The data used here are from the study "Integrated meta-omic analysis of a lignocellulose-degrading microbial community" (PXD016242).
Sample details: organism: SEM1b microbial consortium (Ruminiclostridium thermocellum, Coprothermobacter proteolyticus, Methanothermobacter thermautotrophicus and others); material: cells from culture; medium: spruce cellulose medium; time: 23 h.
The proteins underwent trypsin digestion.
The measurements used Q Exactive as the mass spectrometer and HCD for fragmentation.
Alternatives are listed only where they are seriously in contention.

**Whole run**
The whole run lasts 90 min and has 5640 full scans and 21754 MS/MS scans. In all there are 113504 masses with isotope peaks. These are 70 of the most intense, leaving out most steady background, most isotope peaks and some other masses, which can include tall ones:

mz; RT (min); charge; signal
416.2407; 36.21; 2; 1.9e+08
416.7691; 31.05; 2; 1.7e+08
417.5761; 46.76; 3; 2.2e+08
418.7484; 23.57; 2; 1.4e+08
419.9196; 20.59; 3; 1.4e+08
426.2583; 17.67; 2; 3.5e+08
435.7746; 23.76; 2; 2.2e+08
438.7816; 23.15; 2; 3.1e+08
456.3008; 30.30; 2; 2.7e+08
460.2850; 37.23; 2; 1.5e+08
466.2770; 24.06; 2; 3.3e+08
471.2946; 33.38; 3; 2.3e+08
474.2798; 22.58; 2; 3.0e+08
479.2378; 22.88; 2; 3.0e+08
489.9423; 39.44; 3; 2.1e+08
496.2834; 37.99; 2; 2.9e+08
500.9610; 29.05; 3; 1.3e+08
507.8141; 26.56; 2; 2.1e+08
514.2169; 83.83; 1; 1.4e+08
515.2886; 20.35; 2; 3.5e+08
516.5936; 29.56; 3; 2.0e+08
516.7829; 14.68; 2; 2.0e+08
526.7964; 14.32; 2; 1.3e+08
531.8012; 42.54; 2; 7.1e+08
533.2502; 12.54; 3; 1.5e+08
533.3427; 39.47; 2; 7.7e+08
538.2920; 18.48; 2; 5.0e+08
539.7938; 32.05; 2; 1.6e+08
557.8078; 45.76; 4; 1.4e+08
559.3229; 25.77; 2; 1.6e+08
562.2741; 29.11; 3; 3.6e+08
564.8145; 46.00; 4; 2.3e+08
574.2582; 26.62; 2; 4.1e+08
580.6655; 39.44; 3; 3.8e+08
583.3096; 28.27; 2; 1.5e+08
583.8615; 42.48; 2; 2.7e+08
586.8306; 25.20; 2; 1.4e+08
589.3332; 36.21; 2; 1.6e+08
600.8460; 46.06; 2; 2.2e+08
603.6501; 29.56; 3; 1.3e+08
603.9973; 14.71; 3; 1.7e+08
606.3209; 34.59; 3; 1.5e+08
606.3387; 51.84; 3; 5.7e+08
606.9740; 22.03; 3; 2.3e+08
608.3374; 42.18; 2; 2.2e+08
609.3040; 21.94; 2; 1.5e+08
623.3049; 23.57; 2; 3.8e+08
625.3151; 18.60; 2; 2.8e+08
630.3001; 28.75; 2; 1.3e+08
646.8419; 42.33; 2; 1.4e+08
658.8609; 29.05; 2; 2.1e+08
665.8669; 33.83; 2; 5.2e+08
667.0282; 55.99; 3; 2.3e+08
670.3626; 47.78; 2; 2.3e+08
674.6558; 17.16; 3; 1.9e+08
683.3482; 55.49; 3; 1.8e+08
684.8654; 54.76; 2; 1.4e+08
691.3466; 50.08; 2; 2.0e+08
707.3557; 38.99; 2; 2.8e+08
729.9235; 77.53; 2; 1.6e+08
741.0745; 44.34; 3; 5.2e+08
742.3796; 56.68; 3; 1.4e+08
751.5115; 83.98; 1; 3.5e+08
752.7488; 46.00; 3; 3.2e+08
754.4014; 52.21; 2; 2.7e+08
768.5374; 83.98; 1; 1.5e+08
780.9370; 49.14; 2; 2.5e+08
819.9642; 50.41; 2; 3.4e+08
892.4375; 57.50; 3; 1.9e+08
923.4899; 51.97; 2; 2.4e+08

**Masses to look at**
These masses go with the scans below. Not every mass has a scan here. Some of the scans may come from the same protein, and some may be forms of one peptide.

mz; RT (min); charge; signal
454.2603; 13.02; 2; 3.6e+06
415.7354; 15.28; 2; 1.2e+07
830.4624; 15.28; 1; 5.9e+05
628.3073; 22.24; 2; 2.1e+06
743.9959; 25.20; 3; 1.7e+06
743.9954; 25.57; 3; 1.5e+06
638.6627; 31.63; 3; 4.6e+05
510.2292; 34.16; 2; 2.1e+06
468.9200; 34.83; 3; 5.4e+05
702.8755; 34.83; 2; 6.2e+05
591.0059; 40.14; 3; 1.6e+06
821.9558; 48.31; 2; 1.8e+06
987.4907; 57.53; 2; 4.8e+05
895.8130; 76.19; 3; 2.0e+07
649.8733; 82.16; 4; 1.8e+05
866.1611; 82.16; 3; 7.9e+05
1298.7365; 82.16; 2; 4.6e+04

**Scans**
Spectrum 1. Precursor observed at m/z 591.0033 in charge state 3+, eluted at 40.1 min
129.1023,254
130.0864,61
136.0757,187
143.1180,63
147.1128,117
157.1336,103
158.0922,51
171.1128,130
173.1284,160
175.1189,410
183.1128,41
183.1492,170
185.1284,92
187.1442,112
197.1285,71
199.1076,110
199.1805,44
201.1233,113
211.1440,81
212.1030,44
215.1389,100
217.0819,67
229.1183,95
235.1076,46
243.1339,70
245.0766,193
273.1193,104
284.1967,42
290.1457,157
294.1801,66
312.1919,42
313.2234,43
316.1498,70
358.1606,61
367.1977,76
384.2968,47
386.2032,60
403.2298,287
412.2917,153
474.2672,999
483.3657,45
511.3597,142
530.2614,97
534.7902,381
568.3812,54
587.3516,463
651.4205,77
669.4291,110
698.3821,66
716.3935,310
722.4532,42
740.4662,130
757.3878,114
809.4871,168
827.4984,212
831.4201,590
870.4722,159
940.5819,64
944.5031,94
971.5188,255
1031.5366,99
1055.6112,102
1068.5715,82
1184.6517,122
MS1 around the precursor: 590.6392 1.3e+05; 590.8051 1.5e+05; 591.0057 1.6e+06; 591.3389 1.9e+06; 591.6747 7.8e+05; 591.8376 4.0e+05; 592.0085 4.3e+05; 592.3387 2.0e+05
Match: KLAVVGTASLDEIALDR (0.99)
From: Extracellular solute-binding protein family 3 (TEPIRE1_0861, F4LX01, Tepidanaerobacter acetatoxydans)
Explained peaks:
175.12 → y1 +R
290.15 → y2 +D
403.23 → y3 +L
474.27 → y4 +A
587.35 → y5 +I
294.18 → y5 2+
716.39 → y6 +E
831.42 → y7 +D
944.50 → y8 +L
1031.54 → y9 +S
313.22 → b3 +KLA
412.29 → b4 +V
511.36 → b5 +V
568.38 → b6 +G
669.43 → b7 +T
740.47 → b8 +A
827.50 → b9 +S
940.58 → b10 +L
1055.61 → b11 +D
1184.65 → b12 +E
158.09 → y1-NH3
273.12 → y2-NH3
386.20 → y3-NH3
698.38 → y6-H2O
651.42 → b7-H2O
722.45 → b8-H2O
809.49 → b9-H2O
384.30 → a4
483.37 → a5
143.12 → int. AV-CO
157.13 → int. LA-CO
171.11 → int. AV
173.13 → int. SL-CO
183.11 → int. SL-H2O
185.13 → int. LA
201.12 → int. SL
215.14 → int. EI-CO
217.08 → int. DE-CO
229.12 → int. LD
243.13 → int. EI
245.08 → int. DE
284.20 → int. LAV
316.15 → int. SLD
358.16 → int. LDE

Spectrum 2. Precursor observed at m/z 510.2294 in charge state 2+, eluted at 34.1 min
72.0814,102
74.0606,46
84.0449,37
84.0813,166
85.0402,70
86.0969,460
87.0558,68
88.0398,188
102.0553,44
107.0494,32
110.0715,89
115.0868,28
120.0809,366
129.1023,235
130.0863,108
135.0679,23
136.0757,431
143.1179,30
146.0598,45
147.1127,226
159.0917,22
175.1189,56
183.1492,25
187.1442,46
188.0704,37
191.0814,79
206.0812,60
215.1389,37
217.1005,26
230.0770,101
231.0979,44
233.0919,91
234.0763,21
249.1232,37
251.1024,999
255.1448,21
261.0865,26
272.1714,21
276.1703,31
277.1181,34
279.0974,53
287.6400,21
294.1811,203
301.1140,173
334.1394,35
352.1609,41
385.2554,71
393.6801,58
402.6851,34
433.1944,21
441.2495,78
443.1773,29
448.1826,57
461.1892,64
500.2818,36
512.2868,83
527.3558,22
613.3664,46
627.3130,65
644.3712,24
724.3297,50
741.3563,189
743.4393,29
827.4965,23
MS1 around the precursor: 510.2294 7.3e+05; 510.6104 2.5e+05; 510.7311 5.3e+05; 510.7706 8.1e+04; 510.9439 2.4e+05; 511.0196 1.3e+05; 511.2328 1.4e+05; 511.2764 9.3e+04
Match: DYNDAFFK (0.99)
From: Extracellular solute-binding protein family 3 (TEPIRE1_0861, F4LX01, Tepidanaerobacter acetatoxydans)
Explained peaks:
147.11 → y1 +K
294.18 → y2 +F
441.25 → y3 +F
512.29 → y4 +A
627.31 → y5 +D
741.36 → y6 +N
279.10 → b2 +DY
129.10 → y1-H2O
130.09 → y1-NH3
276.17 → y2-H2O
724.33 → y6-NH3
261.09 → b2-H2O
88.04 → a1
251.10 → a2
230.08 → int. ND
301.11 → int. NDA
334.14 → int. DAF
448.18 → int. NDAF
84.08 → imm(K-NH3)
87.06 → imm(N)
120.08 → imm(F)
136.08 → imm(Y)

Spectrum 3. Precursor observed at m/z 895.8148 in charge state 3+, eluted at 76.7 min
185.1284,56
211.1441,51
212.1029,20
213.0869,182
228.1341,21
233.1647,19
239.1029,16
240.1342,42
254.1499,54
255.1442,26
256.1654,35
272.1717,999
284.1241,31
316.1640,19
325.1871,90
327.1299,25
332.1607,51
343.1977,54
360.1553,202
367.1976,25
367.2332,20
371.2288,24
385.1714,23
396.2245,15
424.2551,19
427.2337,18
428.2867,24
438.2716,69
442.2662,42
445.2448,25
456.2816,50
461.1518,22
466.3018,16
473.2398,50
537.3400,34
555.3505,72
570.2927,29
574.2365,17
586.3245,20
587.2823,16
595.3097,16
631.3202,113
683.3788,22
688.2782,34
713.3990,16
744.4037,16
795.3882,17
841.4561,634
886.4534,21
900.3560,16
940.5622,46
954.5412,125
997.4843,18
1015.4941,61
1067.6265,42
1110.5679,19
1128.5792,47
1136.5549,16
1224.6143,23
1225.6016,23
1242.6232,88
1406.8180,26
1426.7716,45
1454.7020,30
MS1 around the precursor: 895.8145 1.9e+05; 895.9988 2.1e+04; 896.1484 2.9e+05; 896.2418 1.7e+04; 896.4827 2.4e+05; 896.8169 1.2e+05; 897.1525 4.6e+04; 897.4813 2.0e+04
Match: not identified

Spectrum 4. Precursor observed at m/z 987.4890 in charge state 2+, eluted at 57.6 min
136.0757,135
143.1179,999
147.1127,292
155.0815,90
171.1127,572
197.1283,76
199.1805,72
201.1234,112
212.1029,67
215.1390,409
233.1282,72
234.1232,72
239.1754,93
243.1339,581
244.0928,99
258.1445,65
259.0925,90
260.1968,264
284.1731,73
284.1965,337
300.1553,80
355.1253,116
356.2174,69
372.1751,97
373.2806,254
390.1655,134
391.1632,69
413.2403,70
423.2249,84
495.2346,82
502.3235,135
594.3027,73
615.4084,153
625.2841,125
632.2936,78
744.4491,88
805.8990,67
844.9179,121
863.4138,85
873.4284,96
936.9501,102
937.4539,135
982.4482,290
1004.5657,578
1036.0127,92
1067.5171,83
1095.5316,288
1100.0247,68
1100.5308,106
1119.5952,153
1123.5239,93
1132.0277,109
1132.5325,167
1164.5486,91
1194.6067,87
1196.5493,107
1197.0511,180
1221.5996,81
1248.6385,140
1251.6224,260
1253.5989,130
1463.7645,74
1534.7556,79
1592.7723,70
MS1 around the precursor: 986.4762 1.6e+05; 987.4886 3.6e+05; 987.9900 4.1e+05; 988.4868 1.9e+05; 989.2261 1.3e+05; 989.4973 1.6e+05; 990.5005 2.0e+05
Match: DIGPGPWGVIGSNVSDFEK (0.99)
From: Coenzyme F420:L-glutamate ligase-like domain-containing protein (TEPIRE1_2374, F4LRY9, Tepidanaerobacter acetatoxydans)
Explained peaks:
147.11 → y1 +K
423.22 → y3 +FE
625.28 → y5 +SD
982.45 → y9
1095.53 → y10 +I
1194.61 → y11 +V
1251.62 → y12 +G
1534.76 → y14 +PW
844.92 → y16 2+ +PG
873.43 → y17 2+ +G
201.12 → a2
258.14 → a3

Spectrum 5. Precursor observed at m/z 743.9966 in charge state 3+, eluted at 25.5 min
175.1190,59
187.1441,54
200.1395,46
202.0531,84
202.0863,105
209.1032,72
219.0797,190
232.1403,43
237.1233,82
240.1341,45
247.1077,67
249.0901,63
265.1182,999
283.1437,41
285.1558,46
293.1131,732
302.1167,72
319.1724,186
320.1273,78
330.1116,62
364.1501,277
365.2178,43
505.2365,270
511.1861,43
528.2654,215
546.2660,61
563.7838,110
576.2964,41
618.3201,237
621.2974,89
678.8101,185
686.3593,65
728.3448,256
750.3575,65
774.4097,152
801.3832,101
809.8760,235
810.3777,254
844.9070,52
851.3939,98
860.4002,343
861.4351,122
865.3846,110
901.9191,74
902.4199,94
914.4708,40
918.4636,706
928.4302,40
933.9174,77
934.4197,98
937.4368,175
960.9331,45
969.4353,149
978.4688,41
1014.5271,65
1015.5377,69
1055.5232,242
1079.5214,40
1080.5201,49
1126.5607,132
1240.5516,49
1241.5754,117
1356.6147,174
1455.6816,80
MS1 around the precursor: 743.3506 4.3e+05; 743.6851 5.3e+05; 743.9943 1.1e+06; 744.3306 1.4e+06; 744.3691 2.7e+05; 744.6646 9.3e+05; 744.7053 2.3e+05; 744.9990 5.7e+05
Match: YEAM(+15.99)TYVDDAHGSGVLGESGR (0.99)
From: 8-amino-7-ketopelargonate synthase (SAMN05660923_01919, A0A1H2ZYZ6, Tepidimicrobium xylanilyticum)
Explained peaks:
175.12 → y1 +R
232.14 → y2 +G
319.17 → y3 +S
505.24 → y5 +GE
618.32 → y6 +L
774.41 → y8 +GV
861.44 → y9 +S
918.46 → y10 +G
1055.52 → y11 +H
528.27 → y11 2+
1126.56 → y12 +A
563.78 → y12 2+
1241.58 → y13 +D
621.30 → y13 2+
1356.61 → y14 +D
678.81 → y14 2+
1455.68 → y15 +V
728.34 → y15 2+
809.88 → y16 2+ +Y
860.40 → y17 2+ +T
933.92 → y18 2+ +M(+15.99)
969.44 → y19 2+ +A
293.11 → b2 +YE
364.15 → b3 +A
511.19 → b4 +M(+15.99)
851.39 → y17-H2O 2+
901.92 → y18-CH4SO 2+
937.44 → y19-CH4SO 2+
265.12 → a2
209.10 → int. AH
219.08 → int. AM(+15.99)
249.09 → int. M(+15.99)T
302.12 → int. AM(+15.99)T-H2O
320.13 → int. AM(+15.99)T
810.38 → y16 2+ 13C
902.42 → y18-CH4SO 2+ 13C
934.42 → y18 2+ 13C

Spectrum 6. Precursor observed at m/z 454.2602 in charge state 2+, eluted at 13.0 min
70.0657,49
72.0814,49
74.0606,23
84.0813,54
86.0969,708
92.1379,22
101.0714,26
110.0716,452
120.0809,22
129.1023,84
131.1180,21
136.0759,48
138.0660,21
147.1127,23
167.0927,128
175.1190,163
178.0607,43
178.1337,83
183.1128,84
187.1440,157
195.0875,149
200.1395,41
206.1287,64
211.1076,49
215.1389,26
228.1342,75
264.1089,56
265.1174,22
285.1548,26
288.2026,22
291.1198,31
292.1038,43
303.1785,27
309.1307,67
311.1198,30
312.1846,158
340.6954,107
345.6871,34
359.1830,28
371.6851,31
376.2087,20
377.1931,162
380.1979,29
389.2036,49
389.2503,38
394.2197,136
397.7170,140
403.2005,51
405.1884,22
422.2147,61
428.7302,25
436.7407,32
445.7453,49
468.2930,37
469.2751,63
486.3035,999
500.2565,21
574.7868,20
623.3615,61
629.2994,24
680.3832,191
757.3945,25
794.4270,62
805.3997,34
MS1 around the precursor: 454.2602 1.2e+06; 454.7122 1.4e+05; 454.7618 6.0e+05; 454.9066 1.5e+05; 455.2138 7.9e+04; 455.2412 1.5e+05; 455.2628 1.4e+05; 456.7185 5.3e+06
Match: HGGAVPKNK (0.45)
From: Endonuclease III homolog (MTH_496, O26596, Methanothermobacter thermautotrophicus), if the peptide is right
Explained peaks:
147.11 → y1 +K
389.25 → y3 +KN
486.30 → y4 +P
195.09 → b2 +HG
422.21 → b5 +GAV
129.10 → y1-H2O
468.29 → y4-H2O
469.28 → y4-NH3
167.09 → a2
394.22 → a5
445.75 → precursor-NH3 2+
228.13 → int. GAV
285.15 → int. GGAV
70.07 → imm(P)
72.08 → imm(V)
84.08 → imm(K-NH3)
110.07 → imm(H)

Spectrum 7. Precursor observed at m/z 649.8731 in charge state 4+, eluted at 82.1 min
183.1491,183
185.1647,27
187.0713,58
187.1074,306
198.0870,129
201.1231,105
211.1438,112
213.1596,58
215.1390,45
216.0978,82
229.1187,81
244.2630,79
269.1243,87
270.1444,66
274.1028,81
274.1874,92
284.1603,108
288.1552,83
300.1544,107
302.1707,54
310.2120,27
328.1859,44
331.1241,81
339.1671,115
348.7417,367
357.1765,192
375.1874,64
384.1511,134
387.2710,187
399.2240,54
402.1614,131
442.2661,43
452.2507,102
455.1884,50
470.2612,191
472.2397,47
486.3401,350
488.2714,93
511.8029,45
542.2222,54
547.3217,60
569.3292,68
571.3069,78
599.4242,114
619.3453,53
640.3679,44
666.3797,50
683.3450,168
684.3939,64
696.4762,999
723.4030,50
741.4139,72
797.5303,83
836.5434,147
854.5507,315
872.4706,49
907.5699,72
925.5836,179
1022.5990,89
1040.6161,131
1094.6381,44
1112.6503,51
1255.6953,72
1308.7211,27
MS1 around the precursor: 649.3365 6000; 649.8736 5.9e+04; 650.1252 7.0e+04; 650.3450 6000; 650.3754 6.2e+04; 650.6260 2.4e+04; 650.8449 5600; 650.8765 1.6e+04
Match: SVTSIVATLADLVAGSADAGTPIVLVR (0.99)
From: Coenzyme F420:L-glutamate ligase-like domain-containing protein (TEPIRE1_2374, F4LRY9, Tepidanaerobacter acetatoxydans)
Explained peaks:
274.19 → y2 +VR
387.27 → y3 +L
486.34 → y4 +V
599.42 → y5 +I
696.48 → y6 +P
348.74 → y6 2+
797.53 → y7 +T
854.55 → y8 +G
925.58 → y9 +A
1040.62 → y10 +D
1255.70 → y13 +GSA
187.11 → b2 +SV
288.16 → b3 +T
375.19 → b4 +S
488.27 → b5 +I
836.54 → y8-H2O
907.57 → y9-H2O
1022.60 → y10-H2O
511.80 → y10-H2O 2+
547.32 → y11-H2O 2+
619.35 → y13-H2O 2+
1308.72 → y14-H2O
270.14 → b3-H2O
357.18 → b4-H2O
470.26 → b5-H2O
569.33 → b6-H2O
640.37 → b7-H2O
741.41 → b8-H2O
183.15 → int. PI-CO
185.16 → int. IV-CO
187.07 → int. AD
198.09 → int. AGS-H2O
201.12 → int. VT
211.14 → int. PI
213.16 → int. IV
215.14 → int. TL
216.10 → int. AGS
229.12 → int. DL
274.10 → int. SAD
284.16 → int. TSI-H2O
300.15 → int. LAD
302.17 → int. TSI
310.21 → int. PIV
328.19 → int. DLV
331.12 → int. GSAD
399.22 → int. ADLV

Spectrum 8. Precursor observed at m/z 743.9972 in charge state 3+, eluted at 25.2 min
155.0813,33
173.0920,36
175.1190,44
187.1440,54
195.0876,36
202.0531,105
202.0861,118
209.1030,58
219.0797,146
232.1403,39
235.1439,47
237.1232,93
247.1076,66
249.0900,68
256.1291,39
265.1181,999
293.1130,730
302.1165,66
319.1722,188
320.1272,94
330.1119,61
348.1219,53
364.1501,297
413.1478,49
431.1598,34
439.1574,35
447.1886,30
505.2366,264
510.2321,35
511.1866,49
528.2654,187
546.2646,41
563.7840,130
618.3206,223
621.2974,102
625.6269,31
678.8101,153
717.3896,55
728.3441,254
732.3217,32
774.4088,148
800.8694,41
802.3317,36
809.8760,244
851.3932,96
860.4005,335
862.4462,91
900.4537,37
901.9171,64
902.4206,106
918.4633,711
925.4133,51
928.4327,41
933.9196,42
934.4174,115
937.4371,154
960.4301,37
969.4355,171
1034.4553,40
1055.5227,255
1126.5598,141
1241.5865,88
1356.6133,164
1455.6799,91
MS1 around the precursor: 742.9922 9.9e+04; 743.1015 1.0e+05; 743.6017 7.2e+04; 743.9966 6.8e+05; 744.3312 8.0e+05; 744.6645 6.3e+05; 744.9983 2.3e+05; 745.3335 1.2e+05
Same precursor as scan 5 and at about the same time. Recurring here: that scan's y14, y14 2+, y15, y15 2+, y16 2+, y17 2+, y18 2+ and y19 2+.
Match: YEAM(+15.99)TYVDDAHGSGVLGESGR (0.99)
From: 8-amino-7-ketopelargonate synthase (SAMN05660923_01919, A0A1H2ZYZ6, Tepidimicrobium xylanilyticum)
Explained peaks:
175.12 → y1 +R
232.14 → y2 +G
319.17 → y3 +S
505.24 → y5 +GE
618.32 → y6 +L
717.39 → y7 +V
774.41 → y8 +G
918.46 → y10 +GS
1055.52 → y11 +H
528.27 → y11 2+
1126.56 → y12 +A
563.78 → y12 2+
1241.59 → y13 +D
621.30 → y13 2+
1356.61 → y14 +D
678.81 → y14 2+
1455.68 → y15 +V
728.34 → y15 2+
809.88 → y16 2+ +Y
860.40 → y17 2+ +T
933.92 → y18 2+ +M(+15.99)
969.44 → y19 2+ +A
293.11 → b2 +YE
364.15 → b3 +A
511.19 → b4 +M(+15.99)
900.45 → y10-H2O
800.87 → y16-H2O 2+
851.39 → y17-H2O 2+
901.92 → y18-CH4SO 2+
925.41 → y18-NH3 2+
937.44 → y19-CH4SO 2+
960.43 → y19-H2O 2+
447.19 → b4-CH4SO
265.12 → a2
195.09 → int. HG
209.10 → int. AH
219.08 → int. AM(+15.99)
249.09 → int. M(+15.99)T
302.12 → int. AM(+15.99)T-H2O
320.13 → int. AM(+15.99)T
330.11 → int. EAM(+15.99)-H2O
348.12 → int. EAM(+15.99)
439.16 → int. DDAH
902.42 → y18-CH4SO 2+ 13C

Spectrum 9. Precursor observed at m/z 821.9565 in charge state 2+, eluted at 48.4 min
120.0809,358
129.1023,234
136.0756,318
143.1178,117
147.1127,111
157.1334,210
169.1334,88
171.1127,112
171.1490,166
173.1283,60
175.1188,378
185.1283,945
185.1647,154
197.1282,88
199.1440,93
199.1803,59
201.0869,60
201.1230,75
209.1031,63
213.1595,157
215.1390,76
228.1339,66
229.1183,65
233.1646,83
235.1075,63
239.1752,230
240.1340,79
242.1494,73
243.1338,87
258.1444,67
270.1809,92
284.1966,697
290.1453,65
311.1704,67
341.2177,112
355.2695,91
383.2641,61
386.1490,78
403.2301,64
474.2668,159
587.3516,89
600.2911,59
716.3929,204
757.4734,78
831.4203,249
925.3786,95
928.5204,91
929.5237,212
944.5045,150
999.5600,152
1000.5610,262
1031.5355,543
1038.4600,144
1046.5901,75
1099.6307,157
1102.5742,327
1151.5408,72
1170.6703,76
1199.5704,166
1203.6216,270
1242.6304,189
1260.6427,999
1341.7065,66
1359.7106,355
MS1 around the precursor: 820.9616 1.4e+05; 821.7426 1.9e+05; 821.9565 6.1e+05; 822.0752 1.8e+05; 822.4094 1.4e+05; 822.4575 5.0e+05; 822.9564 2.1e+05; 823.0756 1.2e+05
Relative to scan 1, this peptide measures about 128.09 Da lighter. Recurring here: that scan's y2, y3, y4, y5, y6, y7, y8 and y9. Moved by the same mass: that scan's b3 to 185.13 (b2 here), b4 to 284.20 (b3 here), b5 to 383.26 (b4 here).
Match: LAVVGTASLDEIALDR (0.99)
From: Extracellular solute-binding protein family 3 (TEPIRE1_0861, F4LX01, Tepidanaerobacter acetatoxydans)
Explained peaks:
175.12 → y1 +R
290.15 → y2 +D
403.23 → y3 +L
474.27 → y4 +A
587.35 → y5 +I
716.39 → y6 +E
831.42 → y7 +D
944.50 → y8 +L
1031.54 → y9 +S
1102.57 → y10 +A
1203.62 → y11 +T
1260.64 → y12 +G
1359.71 → y13 +V
185.13 → b2 +LA
284.20 → b3 +V
383.26 → b4 +V
1242.63 → y12-H2O
1341.71 → y13-H2O
157.13 → a2
355.27 → a4
143.12 → int. AV-CO
171.11 → int. AV
171.15 → int. VV-CO
173.13 → int. SL-CO
199.14 → int. VV
201.12 → int. SL
215.14 → int. EI-CO
229.12 → int. LD
240.13 → int. VGT-H2O
243.13 → int. EI
258.14 → int. VGT
270.18 → int. AVV

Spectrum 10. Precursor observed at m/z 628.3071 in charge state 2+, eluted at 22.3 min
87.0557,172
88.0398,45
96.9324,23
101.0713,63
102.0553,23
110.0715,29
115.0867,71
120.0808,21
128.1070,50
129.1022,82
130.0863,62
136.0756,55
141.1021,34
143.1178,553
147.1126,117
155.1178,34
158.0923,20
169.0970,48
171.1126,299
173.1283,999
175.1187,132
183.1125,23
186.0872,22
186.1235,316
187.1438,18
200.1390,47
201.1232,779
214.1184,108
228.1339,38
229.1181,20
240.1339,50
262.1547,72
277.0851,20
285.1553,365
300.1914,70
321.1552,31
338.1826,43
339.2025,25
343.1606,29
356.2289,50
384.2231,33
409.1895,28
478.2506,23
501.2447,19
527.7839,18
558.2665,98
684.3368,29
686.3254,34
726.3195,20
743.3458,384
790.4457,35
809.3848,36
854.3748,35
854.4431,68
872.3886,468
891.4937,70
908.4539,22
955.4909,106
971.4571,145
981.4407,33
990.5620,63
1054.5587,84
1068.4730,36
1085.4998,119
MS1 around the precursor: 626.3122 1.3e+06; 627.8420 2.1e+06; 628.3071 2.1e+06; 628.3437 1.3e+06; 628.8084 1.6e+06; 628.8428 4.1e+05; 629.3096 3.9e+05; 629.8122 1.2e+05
Match: GINVEGQGYYR (0.99)
From: Extracellular solute-binding protein family 3 (TEPIRE1_0861, F4LX01, Tepidanaerobacter acetatoxydans)
Explained peaks:
175.12 → y1 +R
338.18 → y2 +Y
501.24 → y3 +Y
558.27 → y4 +G
686.33 → y5 +Q
743.35 → y6 +G
872.39 → y7 +E
971.46 → y8 +V
1085.50 → y9 +N
171.11 → b2 +GI
285.16 → b3 +N
384.22 → b4 +V
158.09 → y1-NH3
321.16 → y2-NH3
726.32 → y6-NH3
854.37 → y7-H2O
1068.47 → y9-NH3
143.12 → a2
356.23 → a4
186.09 → int. GQ
186.12 → int. NV-CO
200.14 → int. IN-CO
201.12 → int. VE-CO
214.12 → int. NV
228.13 → int. IN
229.12 → int. VE
343.16 → int. NVE
87.06 → imm(N)
101.07 → imm(Q)
102.06 → imm(E)
136.08 → imm(Y)

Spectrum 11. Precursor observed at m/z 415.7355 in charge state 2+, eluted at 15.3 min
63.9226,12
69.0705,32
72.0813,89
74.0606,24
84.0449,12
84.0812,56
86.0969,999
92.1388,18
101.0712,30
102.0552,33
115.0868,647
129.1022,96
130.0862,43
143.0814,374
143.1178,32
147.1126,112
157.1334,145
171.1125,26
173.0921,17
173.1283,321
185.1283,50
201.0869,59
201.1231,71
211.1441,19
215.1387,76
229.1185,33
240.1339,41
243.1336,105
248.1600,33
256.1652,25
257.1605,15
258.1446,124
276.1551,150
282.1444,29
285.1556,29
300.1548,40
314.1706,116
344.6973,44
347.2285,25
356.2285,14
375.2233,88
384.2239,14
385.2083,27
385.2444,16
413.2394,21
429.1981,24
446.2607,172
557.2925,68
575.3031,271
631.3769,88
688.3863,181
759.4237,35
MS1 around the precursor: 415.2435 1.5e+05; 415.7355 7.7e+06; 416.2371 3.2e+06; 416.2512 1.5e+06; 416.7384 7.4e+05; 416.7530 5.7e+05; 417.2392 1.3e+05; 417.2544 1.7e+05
Match: AAIEAVEK (0.98)
From: 8-amino-7-ketopelargonate synthase (SAMN05660923_01919, A0A1H2ZYZ6, Tepidimicrobium xylanilyticum)
Explained peaks:
147.11 → y1 +K
276.16 → y2 +E
375.22 → y3 +V
446.26 → y4 +A
575.30 → y5 +E
688.39 → y6 +I
344.70 → y6 2+
759.42 → y7 +A
143.08 → b2 +AA
256.17 → b3 +I
385.21 → b4 +E
129.10 → y1-H2O
130.09 → y1-NH3
258.14 → y2-H2O
557.29 → y5-H2O
115.09 → a2
143.12 → int. AV-CO
157.13 → int. AI-CO
171.11 → int. AV
173.09 → int. EA-CO
185.13 → int. AI
201.09 → int. EA
201.12 → int. VE-CO
215.14 → int. IE-CO
229.12 → int. VE
243.13 → int. IE
282.14 → int. EAV-H2O
300.15 → int. EAV
314.17 → int. AIE
413.24 → int. IEAV
429.20 → int. EAVE
72.08 → imm(V)
84.04 → imm(E-H2O)
84.08 → imm(K-NH3)
86.10 → imm(L/I)
102.06 → imm(E)

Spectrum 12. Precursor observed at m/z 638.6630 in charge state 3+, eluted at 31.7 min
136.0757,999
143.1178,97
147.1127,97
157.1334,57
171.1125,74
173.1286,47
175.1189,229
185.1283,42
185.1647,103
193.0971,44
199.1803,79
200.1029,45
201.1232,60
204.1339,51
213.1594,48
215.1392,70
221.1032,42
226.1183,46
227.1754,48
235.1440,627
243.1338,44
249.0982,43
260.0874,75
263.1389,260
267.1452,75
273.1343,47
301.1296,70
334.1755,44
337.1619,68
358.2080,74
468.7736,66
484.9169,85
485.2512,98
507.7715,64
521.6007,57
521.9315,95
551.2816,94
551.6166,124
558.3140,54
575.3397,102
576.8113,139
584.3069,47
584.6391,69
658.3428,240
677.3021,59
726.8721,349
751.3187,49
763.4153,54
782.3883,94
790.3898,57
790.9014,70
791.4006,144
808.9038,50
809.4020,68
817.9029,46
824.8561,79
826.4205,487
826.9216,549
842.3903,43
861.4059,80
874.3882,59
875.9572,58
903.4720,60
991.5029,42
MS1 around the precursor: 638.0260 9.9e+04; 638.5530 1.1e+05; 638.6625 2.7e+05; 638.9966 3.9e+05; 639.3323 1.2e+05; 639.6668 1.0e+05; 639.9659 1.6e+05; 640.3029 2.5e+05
Match: YVAQH(+15.99)FSELTFPFRR (0.40)
From: Histidine--tRNA ligase (hisS, A0A1H3BG48, Tepidimicrobium xylanilyticum), if the peptide is right
Explained peaks:
175.12 → y1 +R
575.34 → y4 +PFR
468.77 → y7 2+ +LTF
576.81 → y9 2+ +SE
726.87 → y11 2+ +H(+15.99)F
790.90 → y12 2+ +Q
826.42 → y13 2+ +A
551.28 → y13 3+
875.96 → y14 2+ +V
584.31 → y14 3+
263.14 → b2 +YV
334.18 → b3 +A
558.31 → y4-NH3
782.39 → y12-NH3 2+
817.90 → y13-NH3 2+
235.14 → a2
143.12 → int. VA-CO
171.11 → int. VA
200.10 → int. AQ
215.14 → int. LT
243.13 → int. EL
273.13 → int. H(+15.99)F-CO
301.13 → int. H(+15.99)F
136.08 → imm(Y)
551.62 → y13 3+ 13C
584.64 → y14 3+ 13C
826.92 → y13 2+ 13C

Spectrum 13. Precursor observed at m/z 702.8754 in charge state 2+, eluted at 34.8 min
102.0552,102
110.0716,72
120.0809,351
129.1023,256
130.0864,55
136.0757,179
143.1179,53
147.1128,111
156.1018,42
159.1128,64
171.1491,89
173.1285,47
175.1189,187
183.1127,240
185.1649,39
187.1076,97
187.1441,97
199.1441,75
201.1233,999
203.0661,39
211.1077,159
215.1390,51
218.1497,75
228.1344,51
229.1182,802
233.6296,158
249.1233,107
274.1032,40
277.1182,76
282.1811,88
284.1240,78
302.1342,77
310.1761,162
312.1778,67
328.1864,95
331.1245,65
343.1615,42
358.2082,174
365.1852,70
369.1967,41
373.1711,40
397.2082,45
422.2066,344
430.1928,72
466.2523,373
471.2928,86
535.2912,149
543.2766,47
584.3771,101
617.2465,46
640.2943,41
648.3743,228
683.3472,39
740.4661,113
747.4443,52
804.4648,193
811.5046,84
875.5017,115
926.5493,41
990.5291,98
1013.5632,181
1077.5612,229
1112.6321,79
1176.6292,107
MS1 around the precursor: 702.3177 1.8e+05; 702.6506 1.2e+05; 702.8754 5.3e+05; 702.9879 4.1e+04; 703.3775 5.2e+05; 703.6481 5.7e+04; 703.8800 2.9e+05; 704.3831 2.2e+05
Match: EVVSDAGVLIGM(+15.99)AK (0.99)
From: Extracellular solute-binding protein family 3 (TEPIRE1_0861, F4LX01, Tepidanaerobacter acetatoxydans)
Explained peaks:
147.11 → y1 +K
218.15 → y2 +A
365.19 → y3 +M(+15.99)
422.21 → y4 +G
535.29 → y5 +I
648.37 → y6 +L
747.44 → y7 +V
804.46 → y8 +G
875.50 → y9 +A
990.53 → y10 +D
1077.56 → y11 +S
1176.63 → y12 +V
229.12 → b2 +EV
328.19 → b3 +V
129.10 → y1-H2O
130.09 → y1-NH3
358.21 → y4-CH4SO
471.29 → y5-CH4SO
584.38 → y6-CH4SO
740.47 → y8-CH4SO
811.50 → y9-CH4SO
1013.56 → y11-CH4SO
1112.63 → y12-CH4SO
211.11 → b2-H2O
310.18 → b3-H2O
397.21 → b4-H2O
640.29 → b7-H2O
102.06 → a1
201.12 → a2
159.11 → int. VS-CO
171.15 → int. VV-CO
187.11 → int. VS
199.14 → int. VV
203.07 → int. SD
228.13 → int. AGV
274.10 → int. SDA
284.12 → int. VSD-H2O
302.13 → int. VSD
331.12 → int. SDAG
343.16 → int. DAGV
373.17 → int. VSDA

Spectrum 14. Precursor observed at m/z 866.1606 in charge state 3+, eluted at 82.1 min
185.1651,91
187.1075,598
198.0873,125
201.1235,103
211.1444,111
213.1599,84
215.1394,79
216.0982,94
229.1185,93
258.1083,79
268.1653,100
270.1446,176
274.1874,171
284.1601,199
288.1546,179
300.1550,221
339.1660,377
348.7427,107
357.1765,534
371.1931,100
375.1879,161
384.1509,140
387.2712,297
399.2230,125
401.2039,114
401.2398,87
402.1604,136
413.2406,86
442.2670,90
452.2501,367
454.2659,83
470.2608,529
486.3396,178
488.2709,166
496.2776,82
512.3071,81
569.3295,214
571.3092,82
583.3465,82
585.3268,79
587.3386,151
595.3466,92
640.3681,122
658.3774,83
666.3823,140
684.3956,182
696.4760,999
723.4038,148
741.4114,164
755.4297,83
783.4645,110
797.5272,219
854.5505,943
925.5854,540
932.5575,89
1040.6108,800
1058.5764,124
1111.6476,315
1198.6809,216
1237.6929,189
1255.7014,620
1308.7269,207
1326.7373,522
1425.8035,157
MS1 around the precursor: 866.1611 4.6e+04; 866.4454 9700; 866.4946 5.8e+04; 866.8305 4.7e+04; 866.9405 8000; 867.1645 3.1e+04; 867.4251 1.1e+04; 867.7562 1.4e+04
The same neutral mass as scan 7, in a different charge state and at about the same time. The peaks in common include that scan's y4, y6, y6 2+, y7, y8, y9, y10 and y13.
Match: SVTSIVATLADLVAGSADAGTPIVLVR (0.99)
From: Coenzyme F420:L-glutamate ligase-like domain-containing protein (TEPIRE1_2374, F4LRY9, Tepidanaerobacter acetatoxydans)
Explained peaks:
274.19 → y2 +VR
387.27 → y3 +L
486.34 → y4 +V
696.48 → y6 +PI
348.74 → y6 2+
797.53 → y7 +T
854.55 → y8 +G
925.59 → y9 +A
1040.61 → y10 +D
1111.65 → y11 +A
1198.68 → y12 +S
1255.70 → y13 +G
1326.74 → y14 +A
1425.80 → y15 +V
187.11 → b2 +SV
288.15 → b3 +T
375.19 → b4 +S
488.27 → b5 +I
587.34 → b6 +V
658.38 → b7 +A
1058.58 → b11
1237.69 → y13-H2O
1308.73 → y14-H2O
270.14 → b3-H2O
357.18 → b4-H2O
470.26 → b5-H2O
569.33 → b6-H2O
640.37 → b7-H2O
741.41 → b8-H2O
185.17 → int. IV-CO
198.09 → int. AGS-H2O
201.12 → int. VT
211.14 → int. PI
213.16 → int. IV
215.14 → int. TL
216.10 → int. AGS
229.12 → int. DL
258.11 → int. ADA
300.16 → int. LAD
399.22 → int. ADLV
401.20 → int. TLAD
401.24 → int. VTSI
413.24 → int. LADL

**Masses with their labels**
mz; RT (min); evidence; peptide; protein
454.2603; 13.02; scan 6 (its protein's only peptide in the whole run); HGGAVPKNK (only a guess); Endonuclease III homolog (O26596), if the peptide is right (rests on one peptide)
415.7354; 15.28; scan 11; AAIEAVEK; 8-amino-7-ketopelargonate synthase (A0A1H2ZYZ6)
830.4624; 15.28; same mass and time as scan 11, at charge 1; AAIEAVEK; 8-amino-7-ketopelargonate synthase (A0A1H2ZYZ6)
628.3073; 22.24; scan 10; GINVEGQGYYR; Extracellular solute-binding protein family 3 (F4LX01)
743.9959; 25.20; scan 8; YEAM(+15.99)TYVDDAHGSGVLGESGR; 8-amino-7-ketopelargonate synthase (A0A1H2ZYZ6)
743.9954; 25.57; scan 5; YEAM(+15.99)TYVDDAHGSGVLGESGR; 8-amino-7-ketopelargonate synthase (A0A1H2ZYZ6)
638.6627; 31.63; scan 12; YVAQH(+15.99)FSELTFPFRR (only a guess); hisS, if the peptide is right
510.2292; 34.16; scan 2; DYNDAFFK; Extracellular solute-binding protein family 3 (F4LX01)
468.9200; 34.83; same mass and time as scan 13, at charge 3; EVVSDAGVLIGM(+15.99)AK; Extracellular solute-binding protein family 3 (F4LX01)
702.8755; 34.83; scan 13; EVVSDAGVLIGM(+15.99)AK; Extracellular solute-binding protein family 3 (F4LX01)
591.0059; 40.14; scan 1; KLAVVGTASLDEIALDR; Extracellular solute-binding protein family 3 (F4LX01)
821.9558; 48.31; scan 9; LAVVGTASLDEIALDR; Extracellular solute-binding protein family 3 (F4LX01)
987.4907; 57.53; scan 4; DIGPGPWGVIGSNVSDFEK; Coenzyme F420:L-glutamate ligase-like domain-containing protein (F4LRY9)
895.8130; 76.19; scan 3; unlabelled; -
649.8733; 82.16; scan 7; SVTSIVATLADLVAGSADAGTPIVLVR; Coenzyme F420:L-glutamate ligase-like domain-containing protein (F4LRY9)
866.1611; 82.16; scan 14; SVTSIVATLADLVAGSADAGTPIVLVR; Coenzyme F420:L-glutamate ligase-like domain-containing protein (F4LRY9)
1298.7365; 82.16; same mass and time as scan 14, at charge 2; SVTSIVATLADLVAGSADAGTPIVLVR; Coenzyme F420:L-glutamate ligase-like domain-containing protein (F4LRY9)

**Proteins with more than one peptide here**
- Scans 1, 2, 9, 10 and 13: 5 peptides of Extracellular solute-binding protein family 3 (TEPIRE1_0861, F4LX01, Tepidanaerobacter acetatoxydans). These scans cover residues 65-78, 136-146, 167-183 and 278-285 of its 367 residues.
- Scans 4, 7 and 14: 2 peptides of Coenzyme F420:L-glutamate ligase-like domain-containing protein (TEPIRE1_2374, F4LRY9, Tepidanaerobacter acetatoxydans). These scans cover residues 351-369 and 481-507 of its 515 residues.
- Scans 5, 8 and 11: 2 peptides of 8-amino-7-ketopelargonate synthase (SAMN05660923_01919, A0A1H2ZYZ6, Tepidimicrobium xylanilyticum). These scans cover residues 64-71 and 202-222 of its 396 residues.